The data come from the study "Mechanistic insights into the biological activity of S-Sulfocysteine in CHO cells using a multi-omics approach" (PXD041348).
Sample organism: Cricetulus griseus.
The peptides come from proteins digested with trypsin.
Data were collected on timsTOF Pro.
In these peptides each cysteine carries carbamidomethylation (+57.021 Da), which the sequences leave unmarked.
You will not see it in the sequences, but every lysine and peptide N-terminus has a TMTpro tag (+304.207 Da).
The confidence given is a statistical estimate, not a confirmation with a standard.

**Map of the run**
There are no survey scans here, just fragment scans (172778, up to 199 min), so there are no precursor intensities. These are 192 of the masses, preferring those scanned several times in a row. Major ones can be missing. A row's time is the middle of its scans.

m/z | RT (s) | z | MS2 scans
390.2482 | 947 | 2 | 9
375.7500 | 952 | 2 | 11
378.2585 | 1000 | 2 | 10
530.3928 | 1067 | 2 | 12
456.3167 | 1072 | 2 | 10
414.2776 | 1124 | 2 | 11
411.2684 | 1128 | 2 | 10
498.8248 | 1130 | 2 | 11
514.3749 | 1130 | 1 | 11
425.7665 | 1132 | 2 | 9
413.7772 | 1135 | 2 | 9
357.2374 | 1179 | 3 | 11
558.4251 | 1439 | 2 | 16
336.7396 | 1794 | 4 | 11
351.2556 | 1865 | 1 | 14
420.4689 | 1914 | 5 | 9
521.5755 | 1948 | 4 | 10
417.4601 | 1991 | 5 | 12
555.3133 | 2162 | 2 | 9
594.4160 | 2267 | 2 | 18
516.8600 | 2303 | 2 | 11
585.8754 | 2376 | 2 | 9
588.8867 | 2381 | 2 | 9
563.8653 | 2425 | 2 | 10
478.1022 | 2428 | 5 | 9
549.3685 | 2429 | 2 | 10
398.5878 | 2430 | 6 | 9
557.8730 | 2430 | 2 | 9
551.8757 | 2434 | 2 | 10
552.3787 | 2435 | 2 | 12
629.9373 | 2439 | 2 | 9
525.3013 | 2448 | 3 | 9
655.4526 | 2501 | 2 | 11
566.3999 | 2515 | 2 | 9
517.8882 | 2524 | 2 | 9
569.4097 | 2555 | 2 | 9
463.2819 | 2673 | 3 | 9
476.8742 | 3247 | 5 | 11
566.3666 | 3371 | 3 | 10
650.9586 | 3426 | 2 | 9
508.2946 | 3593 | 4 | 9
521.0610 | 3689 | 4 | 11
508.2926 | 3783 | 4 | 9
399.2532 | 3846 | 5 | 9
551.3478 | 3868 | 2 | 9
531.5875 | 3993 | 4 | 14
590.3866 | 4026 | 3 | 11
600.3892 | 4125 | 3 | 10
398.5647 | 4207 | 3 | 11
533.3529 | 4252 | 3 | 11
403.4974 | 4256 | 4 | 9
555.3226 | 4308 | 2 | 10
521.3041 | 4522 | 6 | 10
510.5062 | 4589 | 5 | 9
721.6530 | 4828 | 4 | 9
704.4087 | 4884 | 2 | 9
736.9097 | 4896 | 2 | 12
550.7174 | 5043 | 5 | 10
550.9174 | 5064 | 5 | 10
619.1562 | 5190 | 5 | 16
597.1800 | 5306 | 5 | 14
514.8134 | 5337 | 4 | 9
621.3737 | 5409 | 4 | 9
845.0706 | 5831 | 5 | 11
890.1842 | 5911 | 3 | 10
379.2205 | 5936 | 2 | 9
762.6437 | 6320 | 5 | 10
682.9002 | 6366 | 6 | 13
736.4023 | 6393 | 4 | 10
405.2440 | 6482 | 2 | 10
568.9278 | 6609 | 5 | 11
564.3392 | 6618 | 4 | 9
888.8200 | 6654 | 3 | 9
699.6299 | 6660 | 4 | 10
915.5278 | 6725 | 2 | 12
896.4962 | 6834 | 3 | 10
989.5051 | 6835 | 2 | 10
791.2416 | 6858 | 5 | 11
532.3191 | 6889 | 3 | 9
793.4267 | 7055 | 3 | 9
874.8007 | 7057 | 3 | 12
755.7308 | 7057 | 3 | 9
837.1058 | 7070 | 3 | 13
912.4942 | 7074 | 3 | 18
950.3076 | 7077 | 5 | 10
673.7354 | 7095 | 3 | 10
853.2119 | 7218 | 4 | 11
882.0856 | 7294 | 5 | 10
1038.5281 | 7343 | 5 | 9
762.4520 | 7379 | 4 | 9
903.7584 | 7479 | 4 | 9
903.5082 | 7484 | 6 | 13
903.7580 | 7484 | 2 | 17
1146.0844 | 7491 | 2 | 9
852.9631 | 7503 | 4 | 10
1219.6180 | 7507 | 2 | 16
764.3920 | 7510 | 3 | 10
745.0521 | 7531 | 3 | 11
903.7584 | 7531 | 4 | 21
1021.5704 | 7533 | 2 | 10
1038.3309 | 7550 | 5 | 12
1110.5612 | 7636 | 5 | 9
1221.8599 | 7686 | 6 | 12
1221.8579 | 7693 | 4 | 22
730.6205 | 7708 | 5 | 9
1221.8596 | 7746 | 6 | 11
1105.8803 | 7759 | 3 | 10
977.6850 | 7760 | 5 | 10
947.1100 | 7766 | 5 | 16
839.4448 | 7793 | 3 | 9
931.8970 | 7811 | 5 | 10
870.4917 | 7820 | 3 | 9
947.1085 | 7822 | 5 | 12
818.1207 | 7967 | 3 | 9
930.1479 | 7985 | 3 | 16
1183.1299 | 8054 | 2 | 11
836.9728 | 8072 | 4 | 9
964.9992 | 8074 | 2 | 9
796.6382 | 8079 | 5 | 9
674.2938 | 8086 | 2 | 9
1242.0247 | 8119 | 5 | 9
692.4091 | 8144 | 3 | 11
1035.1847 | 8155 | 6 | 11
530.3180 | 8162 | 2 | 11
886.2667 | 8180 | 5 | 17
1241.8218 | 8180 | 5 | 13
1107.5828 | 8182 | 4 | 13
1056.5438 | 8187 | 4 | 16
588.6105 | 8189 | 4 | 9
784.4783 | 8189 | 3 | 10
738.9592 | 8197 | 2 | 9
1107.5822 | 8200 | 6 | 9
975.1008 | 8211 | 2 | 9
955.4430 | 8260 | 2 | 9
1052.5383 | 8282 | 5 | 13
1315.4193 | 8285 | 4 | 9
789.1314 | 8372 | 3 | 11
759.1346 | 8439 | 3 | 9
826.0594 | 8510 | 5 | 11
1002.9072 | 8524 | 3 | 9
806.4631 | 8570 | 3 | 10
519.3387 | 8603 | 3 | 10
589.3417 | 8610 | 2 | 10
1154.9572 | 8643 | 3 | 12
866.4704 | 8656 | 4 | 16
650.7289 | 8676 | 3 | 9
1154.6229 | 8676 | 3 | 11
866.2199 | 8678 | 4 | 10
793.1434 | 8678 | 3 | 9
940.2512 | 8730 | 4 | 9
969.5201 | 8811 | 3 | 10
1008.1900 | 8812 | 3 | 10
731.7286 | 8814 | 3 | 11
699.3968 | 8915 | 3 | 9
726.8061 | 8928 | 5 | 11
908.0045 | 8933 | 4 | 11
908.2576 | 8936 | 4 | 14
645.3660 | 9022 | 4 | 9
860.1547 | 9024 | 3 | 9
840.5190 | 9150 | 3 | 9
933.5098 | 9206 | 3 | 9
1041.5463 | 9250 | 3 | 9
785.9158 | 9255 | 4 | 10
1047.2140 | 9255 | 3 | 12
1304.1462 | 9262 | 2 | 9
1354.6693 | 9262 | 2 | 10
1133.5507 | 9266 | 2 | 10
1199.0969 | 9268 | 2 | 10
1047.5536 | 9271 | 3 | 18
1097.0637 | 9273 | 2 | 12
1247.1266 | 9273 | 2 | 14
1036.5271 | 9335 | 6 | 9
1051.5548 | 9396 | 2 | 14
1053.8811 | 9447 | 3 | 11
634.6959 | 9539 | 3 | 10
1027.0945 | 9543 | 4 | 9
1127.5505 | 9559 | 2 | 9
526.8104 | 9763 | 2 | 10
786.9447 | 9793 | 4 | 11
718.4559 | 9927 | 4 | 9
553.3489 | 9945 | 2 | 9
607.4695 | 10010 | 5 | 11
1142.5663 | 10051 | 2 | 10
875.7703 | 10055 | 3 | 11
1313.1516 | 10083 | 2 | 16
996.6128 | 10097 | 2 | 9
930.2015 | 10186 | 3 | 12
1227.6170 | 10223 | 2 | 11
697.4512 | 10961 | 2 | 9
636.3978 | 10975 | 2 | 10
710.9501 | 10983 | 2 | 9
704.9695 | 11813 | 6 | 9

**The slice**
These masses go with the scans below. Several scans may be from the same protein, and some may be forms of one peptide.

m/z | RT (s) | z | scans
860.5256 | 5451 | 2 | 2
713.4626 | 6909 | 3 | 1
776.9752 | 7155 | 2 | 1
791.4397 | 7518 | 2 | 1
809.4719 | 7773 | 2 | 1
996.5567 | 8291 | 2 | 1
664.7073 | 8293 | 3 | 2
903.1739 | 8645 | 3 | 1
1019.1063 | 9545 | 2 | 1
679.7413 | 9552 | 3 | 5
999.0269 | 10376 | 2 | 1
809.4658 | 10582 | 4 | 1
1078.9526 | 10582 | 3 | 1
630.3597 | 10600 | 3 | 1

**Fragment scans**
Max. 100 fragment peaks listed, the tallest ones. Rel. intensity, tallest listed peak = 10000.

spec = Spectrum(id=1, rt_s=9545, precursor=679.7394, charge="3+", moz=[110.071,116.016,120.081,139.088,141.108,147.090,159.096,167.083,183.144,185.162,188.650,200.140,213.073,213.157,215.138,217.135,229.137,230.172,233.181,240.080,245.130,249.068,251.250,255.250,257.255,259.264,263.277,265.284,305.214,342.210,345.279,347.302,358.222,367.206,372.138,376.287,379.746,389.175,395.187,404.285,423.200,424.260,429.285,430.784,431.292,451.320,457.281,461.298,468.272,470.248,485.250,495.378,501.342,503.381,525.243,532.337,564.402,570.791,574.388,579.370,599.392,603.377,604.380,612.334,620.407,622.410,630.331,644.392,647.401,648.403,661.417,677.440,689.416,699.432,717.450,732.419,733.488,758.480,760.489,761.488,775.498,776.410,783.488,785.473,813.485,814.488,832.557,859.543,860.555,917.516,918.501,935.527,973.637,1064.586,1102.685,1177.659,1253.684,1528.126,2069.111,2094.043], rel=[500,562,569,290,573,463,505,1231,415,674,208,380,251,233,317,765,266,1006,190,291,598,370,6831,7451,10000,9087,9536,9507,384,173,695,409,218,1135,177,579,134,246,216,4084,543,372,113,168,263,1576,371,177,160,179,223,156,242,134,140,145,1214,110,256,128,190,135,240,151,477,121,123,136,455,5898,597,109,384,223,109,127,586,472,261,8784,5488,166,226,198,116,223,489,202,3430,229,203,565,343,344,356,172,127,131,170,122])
Match: VPFLVLECPNLK [99%]
Ions assigned: immonium F 120.081 | tag ion 305.214 | a1 376.287 | y4-NH3++ 379.746 | b1 404.285 | y1 451.320 | PFLV internal 457.281 | y5++ 468.272 | b2 501.342 | y2 564.402 | a3 620.407 | b3 648.403 | y3-NH3 661.417 | a4 733.488 | y4-NH3 758.480 | b4 761.488 | y4 775.498 | a5 832.557 | b5 860.555 | y5-NH3 918.501 | y5 935.527 | b6 973.637 | y6 1064.586 | b7 1102.685 | y7 1177.659

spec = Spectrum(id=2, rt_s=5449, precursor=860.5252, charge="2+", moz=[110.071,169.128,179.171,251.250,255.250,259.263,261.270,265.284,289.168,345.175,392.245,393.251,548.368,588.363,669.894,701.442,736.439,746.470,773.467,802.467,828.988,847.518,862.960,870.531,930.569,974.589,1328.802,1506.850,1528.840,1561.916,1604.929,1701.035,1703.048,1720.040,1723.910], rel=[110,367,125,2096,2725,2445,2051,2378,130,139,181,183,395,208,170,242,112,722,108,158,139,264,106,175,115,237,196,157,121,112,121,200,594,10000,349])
Match: SPVLTATPTPK [90%]
Ions assigned: b1 392.245 | y2 548.368 | b3 588.363 | b4 701.442 | y4 746.470 | y5 847.518 | b7 974.589 | y10 1328.802 | prec 1720.040

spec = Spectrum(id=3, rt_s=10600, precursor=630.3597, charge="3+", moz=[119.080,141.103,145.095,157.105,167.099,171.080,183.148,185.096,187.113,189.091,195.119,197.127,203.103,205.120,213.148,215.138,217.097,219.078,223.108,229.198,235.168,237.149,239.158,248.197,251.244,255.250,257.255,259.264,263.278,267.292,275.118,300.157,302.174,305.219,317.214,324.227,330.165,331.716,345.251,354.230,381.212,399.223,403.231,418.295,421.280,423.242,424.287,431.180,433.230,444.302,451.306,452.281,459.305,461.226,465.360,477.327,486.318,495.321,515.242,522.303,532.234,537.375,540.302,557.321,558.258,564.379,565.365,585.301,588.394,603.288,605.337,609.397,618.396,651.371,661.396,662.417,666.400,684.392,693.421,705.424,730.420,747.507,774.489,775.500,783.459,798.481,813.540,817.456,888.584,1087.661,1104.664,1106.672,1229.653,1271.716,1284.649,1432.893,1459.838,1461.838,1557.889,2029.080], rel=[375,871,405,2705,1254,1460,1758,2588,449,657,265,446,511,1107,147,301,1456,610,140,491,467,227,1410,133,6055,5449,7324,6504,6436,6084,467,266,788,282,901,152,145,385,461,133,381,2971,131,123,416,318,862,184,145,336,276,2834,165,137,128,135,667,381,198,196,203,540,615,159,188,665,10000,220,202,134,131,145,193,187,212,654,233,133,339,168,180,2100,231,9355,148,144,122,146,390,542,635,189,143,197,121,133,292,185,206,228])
Match: FLPLITDMLAAPPSV [99%]
Ions assigned: y2 205.120 | LPL internal 324.227 | ITD internal 330.165 | y4-H2O 381.212 | y4 399.223 | a1 424.287 | b1 452.281 | a2 537.375 | PLITD internal 540.302 | b2 565.365 | b3 662.417 | a4 747.507 | b4 775.500 | b5 888.584 | b7 1104.664

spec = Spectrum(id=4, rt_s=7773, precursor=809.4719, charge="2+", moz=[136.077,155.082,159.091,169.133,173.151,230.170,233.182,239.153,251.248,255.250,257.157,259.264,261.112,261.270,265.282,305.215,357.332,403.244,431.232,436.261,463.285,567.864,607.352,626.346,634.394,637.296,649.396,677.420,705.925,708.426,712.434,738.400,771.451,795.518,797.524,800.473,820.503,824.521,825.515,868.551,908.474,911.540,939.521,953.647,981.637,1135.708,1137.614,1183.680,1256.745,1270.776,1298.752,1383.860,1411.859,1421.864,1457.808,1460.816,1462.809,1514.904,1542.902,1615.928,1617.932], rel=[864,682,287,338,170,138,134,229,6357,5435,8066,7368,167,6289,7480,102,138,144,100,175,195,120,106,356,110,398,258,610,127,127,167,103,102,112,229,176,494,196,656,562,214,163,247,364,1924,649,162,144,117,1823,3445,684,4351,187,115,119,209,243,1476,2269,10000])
Match: MKLPGYLMG [90%]
Ions assigned: immonium Y 136.077 | tag ion 305.215 | b1 436.261 | y6 637.296 | prec-H2O++ 800.473 | b2 868.551 | a3 953.647 | b3 981.637 | b5 1135.708 | a7 1383.860 | b7 1411.859 | a8 1514.904 | b8 1542.902 | prec 1617.932

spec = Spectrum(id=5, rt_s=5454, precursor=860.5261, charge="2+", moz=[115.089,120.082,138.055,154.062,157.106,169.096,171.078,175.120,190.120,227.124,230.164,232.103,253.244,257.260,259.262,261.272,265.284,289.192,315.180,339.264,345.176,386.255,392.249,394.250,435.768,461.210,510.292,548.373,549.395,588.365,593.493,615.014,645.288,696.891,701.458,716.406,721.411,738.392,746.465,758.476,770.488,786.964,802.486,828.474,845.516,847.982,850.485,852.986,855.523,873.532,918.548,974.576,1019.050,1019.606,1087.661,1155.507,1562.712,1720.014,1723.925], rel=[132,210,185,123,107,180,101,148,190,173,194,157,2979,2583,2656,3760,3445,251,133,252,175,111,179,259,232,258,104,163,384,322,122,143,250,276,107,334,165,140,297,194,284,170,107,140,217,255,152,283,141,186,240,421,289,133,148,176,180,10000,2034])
The same precursor as scan 2 and at about the same time. The peaks in common include scan 2's b1, b3, b4, b7, y2 and y4.
Match: SPVLTATPTPK [90%]
Ions assigned: b1 392.249 | y2 548.373 | b3 588.365 | b4 701.458 | y4 746.465 | b5 802.486 | b6-H2O 855.523 | b6 873.532 | y6 918.548 | b7 974.576 | y7 1019.606

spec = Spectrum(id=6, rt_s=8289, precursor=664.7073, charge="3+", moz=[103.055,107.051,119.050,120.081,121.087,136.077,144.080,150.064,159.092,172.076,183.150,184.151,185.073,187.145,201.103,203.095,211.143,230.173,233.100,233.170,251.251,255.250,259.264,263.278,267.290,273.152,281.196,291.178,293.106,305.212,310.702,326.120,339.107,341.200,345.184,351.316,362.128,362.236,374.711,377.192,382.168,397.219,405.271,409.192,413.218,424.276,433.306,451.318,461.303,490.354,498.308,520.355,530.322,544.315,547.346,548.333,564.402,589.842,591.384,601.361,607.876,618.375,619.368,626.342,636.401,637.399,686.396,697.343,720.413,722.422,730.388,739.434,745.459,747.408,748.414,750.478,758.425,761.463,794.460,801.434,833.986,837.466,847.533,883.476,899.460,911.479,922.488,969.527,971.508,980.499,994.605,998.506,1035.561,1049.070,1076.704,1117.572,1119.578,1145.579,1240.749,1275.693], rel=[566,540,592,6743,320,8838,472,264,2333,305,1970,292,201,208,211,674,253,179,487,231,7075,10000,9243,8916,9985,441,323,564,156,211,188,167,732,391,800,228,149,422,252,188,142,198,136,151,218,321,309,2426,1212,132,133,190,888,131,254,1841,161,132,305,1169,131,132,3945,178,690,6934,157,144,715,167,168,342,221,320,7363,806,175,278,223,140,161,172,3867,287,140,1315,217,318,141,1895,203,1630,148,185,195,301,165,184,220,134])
Match: GVSAEYSFPIWK [99%]
Ions assigned: immonium F 120.081 | immonium Y 136.077 | immonium W 159.092 | PI-CO internal 183.150 | PI-CO internal iso1 184.151 | PI internal 211.143 | tag ion 305.212 | b1 362.236 | PIW internal 397.219 | y4++ 424.276 | a2 433.306 | y1 451.318 | b2 461.303 | b3-H2O 530.322 | b3 548.333 | b4-H2O 601.361 | b4 619.368 | y2 637.399 | b5 748.414 | y3 750.478 | y4 847.533 | a6 883.476 | b6 911.479 | b7-H2O 980.499 | y5 994.605 | b7 998.506 | b8 1145.579

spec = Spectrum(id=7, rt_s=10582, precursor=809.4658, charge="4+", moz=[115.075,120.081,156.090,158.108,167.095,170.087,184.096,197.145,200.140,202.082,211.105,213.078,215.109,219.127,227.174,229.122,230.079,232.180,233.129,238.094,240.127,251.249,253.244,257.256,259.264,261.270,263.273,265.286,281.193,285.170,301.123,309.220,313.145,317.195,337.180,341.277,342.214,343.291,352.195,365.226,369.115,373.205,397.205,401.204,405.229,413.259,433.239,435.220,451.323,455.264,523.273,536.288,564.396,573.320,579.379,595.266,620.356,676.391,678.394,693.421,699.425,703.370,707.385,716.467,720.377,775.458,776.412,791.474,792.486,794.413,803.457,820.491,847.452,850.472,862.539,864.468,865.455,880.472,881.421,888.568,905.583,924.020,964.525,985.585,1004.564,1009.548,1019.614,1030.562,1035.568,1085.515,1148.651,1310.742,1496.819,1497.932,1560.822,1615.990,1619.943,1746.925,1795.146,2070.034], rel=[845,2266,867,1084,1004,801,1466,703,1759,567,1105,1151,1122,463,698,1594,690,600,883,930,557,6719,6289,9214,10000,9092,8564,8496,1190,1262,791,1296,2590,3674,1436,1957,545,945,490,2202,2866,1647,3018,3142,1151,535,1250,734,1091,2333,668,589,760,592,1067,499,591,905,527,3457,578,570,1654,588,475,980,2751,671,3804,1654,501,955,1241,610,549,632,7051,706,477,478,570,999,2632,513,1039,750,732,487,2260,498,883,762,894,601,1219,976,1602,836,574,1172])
Match: TSVDSAVAINDLSVVVDLLNIVNQK [99%]
Ions assigned: y1 451.323 | IVNQ internal 455.264 | y2 579.379 | y3-NH3 676.391 | y3 693.421 | b4 707.385 | y4-NH3 775.458 | b5-H2O 776.412 | y4 792.486 | b5 794.413 | y12-H2O++ 820.491 | b6-H2O 847.452 | b6 865.455 | y5 905.583 | b7 964.525 | y6 1019.614 | b8 1035.568 | b9 1148.651 | b13-NH3 1560.822

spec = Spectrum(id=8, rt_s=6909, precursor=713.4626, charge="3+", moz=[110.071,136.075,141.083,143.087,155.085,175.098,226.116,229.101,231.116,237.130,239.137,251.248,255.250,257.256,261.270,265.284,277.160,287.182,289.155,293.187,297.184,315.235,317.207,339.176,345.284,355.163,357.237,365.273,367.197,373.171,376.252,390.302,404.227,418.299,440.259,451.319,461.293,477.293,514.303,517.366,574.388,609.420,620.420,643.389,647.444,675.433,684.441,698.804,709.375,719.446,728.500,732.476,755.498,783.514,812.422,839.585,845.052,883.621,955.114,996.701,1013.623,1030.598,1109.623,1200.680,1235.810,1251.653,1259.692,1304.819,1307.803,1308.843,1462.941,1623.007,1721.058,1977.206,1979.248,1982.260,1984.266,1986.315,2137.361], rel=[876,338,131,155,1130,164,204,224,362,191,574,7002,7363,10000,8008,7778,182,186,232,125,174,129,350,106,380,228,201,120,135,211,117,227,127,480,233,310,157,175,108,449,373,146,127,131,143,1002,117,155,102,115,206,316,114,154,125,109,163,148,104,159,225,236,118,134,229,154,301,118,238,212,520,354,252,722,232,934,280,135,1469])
Match: LVGTPGAELLKK [90%]
Ions assigned: a1 390.302 | b1 418.299 | y1 451.319 | b2 517.366 | b3 574.388 | a4 647.444 | b4 675.433 | y8++ 732.476 | y2 883.621 | y3 996.701 | y11 1721.058

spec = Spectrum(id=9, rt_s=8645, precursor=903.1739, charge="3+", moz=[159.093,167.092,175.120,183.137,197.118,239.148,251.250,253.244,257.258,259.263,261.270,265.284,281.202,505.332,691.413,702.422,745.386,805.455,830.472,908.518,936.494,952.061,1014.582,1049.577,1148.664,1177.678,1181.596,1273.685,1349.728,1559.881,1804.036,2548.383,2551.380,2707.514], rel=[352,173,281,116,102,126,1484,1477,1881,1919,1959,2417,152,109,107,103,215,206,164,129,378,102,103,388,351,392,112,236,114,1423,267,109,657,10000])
Match: SLWGGMLVPIGDKPSSIADR [99%]
Ions assigned: immonium W 159.093 | y1 175.120 | b2 505.332 | b3 691.413 | y7 745.386 | b5 805.455 | b6 936.494 | b7 1049.577 | b8 1148.664 | y8 1177.678 | y10 1349.728 | y12 1559.881 | prec 2707.514

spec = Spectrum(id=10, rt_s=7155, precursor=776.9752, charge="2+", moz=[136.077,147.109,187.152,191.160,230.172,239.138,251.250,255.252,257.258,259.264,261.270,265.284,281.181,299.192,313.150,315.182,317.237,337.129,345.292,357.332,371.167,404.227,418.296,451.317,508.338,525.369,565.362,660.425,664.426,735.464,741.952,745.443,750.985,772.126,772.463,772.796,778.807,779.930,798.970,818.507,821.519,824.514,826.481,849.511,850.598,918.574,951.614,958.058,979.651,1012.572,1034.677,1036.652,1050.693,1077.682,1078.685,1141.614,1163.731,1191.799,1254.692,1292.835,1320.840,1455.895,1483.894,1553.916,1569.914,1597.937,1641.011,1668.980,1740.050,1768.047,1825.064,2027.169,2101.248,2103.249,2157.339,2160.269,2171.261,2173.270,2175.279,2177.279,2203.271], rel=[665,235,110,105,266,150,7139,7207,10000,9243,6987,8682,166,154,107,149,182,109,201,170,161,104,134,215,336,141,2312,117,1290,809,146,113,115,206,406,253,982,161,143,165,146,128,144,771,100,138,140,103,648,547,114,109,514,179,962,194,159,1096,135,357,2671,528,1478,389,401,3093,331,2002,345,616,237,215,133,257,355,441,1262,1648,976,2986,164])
Match: no peptide assigned

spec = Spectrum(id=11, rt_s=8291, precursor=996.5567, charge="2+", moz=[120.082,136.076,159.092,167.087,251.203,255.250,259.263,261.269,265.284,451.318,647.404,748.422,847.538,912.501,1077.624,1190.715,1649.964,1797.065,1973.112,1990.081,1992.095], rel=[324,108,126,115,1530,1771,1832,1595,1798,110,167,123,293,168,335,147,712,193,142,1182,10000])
The same neutral mass as scan 6, in a different charge state and at about the same time. Recurring here: scan 6's b5, y1 and y4.
Match: GVSAEYSFPIWK [90%]
Ions assigned: immonium F 120.082 | immonium Y 136.076 | immonium W 159.092 | y1 451.318 | b5 748.422 | y4 847.538

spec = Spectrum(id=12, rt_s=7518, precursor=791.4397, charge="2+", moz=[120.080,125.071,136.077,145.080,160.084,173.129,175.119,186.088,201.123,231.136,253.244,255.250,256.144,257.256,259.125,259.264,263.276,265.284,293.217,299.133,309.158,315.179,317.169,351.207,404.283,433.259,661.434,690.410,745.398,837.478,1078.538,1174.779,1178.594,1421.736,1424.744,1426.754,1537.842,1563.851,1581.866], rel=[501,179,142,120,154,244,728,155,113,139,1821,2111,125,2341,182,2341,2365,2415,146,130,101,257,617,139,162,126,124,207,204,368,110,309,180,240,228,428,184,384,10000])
Match: VTGQFPWSSLR [90%]
Ions assigned: immonium F 120.080 | y1 175.119 | b1 404.283 | b4 690.410 | y6 745.398 | b5 837.478 | y10 1178.594 | prec 1581.866

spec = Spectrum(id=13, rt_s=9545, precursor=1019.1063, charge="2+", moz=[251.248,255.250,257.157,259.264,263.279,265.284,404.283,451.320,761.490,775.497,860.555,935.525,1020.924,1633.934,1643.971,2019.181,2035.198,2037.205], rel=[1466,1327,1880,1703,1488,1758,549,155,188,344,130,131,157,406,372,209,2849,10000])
Same neutral mass as scan 1, in a different charge state and at about the same time. Recurring here: scan 1's b1, b4, b5, y1, y4 and y5.
Match: VPFLVLECPNLK [90%]
Ions assigned: b1 404.283 | y1 451.320 | b4 761.490 | y4 775.497 | b5 860.555 | y5 935.525 | y11 1633.934 | prec 2037.205

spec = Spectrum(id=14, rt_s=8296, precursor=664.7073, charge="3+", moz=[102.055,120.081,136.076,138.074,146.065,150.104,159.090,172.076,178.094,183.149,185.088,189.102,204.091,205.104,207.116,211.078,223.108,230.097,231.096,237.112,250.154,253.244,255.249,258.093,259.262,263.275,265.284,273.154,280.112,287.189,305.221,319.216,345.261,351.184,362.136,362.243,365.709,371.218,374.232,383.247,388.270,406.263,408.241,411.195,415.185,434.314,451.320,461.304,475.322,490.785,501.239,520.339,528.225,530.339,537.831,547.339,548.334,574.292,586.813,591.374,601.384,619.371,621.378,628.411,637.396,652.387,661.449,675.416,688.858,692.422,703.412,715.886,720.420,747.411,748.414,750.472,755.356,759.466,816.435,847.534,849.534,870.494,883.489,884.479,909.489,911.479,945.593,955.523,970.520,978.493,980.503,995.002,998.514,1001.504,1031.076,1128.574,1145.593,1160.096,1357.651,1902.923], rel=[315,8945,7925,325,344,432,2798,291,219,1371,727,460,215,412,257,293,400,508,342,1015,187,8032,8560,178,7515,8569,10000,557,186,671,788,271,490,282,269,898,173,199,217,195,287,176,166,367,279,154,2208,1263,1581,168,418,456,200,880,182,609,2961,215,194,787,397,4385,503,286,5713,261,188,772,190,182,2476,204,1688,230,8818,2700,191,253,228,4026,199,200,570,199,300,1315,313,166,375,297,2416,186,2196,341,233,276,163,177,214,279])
Same precursor as scan 6 and at about the same time. Recurring here: scan 6's b5, b6, b7, b8, y1, y2, y3 and y4.
Match: GVSAEYSFPIWK [99%]
Ions assigned: immonium E 102.055 | immonium F 120.081 | immonium Y 136.076 | immonium W 159.090 | y1 451.320 | b2 461.304 | a3 520.339 | b3 548.334 | a4 591.374 | b4 619.371 | y2 637.396 | a5 720.420 | b5 748.414 | y3 750.472 | y4 847.534 | a6 883.489 | b6 911.479 | a7 970.520 | b7-H2O 980.503 | b7 998.514 | b8 1145.593

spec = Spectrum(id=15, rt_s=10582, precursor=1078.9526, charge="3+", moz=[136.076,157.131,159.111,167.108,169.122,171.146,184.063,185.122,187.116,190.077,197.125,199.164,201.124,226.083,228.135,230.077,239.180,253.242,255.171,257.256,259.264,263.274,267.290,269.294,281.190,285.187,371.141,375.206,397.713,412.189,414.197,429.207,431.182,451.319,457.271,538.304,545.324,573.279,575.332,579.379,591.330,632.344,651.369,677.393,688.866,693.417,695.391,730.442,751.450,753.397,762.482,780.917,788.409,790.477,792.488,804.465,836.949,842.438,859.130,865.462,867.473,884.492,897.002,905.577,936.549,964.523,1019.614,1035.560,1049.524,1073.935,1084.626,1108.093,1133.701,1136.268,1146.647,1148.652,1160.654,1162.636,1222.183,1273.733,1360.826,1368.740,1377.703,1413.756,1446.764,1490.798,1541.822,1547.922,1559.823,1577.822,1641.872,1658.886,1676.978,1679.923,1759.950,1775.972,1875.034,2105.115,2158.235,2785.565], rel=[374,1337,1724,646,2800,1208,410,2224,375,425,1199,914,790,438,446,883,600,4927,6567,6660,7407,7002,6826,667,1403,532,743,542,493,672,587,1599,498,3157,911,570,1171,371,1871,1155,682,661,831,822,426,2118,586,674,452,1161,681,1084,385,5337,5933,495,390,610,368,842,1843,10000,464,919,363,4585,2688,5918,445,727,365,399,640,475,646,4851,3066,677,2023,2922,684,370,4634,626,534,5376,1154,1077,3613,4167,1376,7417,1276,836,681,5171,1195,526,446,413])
Same neutral mass as scan 7, at another charge and at about the same time. Shared peaks include scan 7's b8, b9, y1, y2, y3, y4, y5 and y6.
Match: TSVDSAVAINDLSVVVDLLNIVNQK [99%]
Ions assigned: AIND internal 414.197 | y1 451.319 | y2 579.379 | y3 693.417 | y10++ 730.442 | y4 792.488 | b6 865.462 | y5 905.577 | b7 964.523 | y6 1019.614 | b8 1035.560 | b9 1148.652 | y9 1360.826 | b11 1377.703 | b12 1490.798 | b13-H2O 1559.823 | b13 1577.822 | b14-H2O 1658.886 | b15 1775.972 | b16 1875.034

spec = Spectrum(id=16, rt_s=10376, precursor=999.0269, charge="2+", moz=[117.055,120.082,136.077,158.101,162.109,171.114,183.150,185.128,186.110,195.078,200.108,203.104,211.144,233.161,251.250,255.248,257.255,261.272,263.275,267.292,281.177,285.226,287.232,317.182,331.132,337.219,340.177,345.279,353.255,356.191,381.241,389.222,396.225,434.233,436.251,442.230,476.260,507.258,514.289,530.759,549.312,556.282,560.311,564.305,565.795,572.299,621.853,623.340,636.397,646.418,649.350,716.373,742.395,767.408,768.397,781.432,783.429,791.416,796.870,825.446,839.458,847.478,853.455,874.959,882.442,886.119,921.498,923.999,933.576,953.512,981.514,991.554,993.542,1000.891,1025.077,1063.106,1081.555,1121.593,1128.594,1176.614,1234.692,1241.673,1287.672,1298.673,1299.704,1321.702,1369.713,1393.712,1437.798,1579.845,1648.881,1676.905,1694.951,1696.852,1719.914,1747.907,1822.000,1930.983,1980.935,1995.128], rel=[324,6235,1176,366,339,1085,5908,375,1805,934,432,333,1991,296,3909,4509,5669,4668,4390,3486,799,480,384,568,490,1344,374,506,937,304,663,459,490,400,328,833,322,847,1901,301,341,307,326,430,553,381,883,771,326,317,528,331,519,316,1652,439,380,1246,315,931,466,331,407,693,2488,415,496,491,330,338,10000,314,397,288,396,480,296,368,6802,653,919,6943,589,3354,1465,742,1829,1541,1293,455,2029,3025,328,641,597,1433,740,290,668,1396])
Match: MNFANVFIGANPLAVD [99%]
Ions assigned: immonium F 120.082 | IGAN internal 356.191 | ANPL internal 396.225 | b1 436.251 | y5 514.289 | b4 768.397 | b5 882.442 | a6 953.512 | b6 981.514 | b7 1128.594 | b8 1241.673 | b9 1298.673 | b10 1369.713 | b13-NH3 1676.905 | b14-NH3 1747.907

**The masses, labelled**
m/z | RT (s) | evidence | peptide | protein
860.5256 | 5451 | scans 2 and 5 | SPVLTATPTPK | Katnb1
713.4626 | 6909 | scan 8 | LVGTPGAELLKK | mitogen-activated protein kinase (A0A061IN33)
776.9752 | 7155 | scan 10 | no label | -
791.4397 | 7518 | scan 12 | VTGQFPWSSLR | Samm50
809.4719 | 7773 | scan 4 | MKLPGYLMG | Ostc
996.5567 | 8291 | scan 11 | GVSAEYSFPIWK | Samm50
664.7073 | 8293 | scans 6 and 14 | GVSAEYSFPIWK | Samm50
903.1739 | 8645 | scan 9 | SLWGGMLVPIGDKPSSIADR | Samm50
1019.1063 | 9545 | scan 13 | VPFLVLECPNLK | Ostc
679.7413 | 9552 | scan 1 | VPFLVLECPNLK | Ostc
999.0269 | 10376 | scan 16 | MNFANVFIGANPLAVD | mitogen-activated protein kinase (A0A061IN33)
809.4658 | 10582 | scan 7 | TSVDSAVAINDLSVVVDLLNIVNQK | Katnb1
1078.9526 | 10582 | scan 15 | TSVDSAVAINDLSVVVDLLNIVNQK | Katnb1
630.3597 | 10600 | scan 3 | FLPLITDMLAAPPSV | Katnb1

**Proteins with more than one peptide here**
- Scans 1, 4 and 13: 2 peptides of Oligosaccharyltransferase complex subunit (Ostc, A0A8C2LXK8). These scans cover residues 7-18 and 141-149 of its 149 residues.
- Scans 2, 3, 5, 7 and 15: 3 peptides of Katanin p80 WD40 repeat-containing subunit B1 (Katnb1, A0A8C2LKX1). These scans cover residues 439-449, 523-547 and 589-603 of its 655 residues.
- Scans 6, 9, 11, 12 and 14: 3 peptides of Sorting and assembly machinery component 50 homolog (Samm50, A0A9J7JBV5). These scans cover residues 195-205, 210-221 and 317-336 of its 469 residues.
- Scans 8 and 16: 2 peptides of mitogen-activated protein kinase (H671_1g3582, A0A061IN33). These scans cover residues 227-238 and 257-272 of its 664 residues.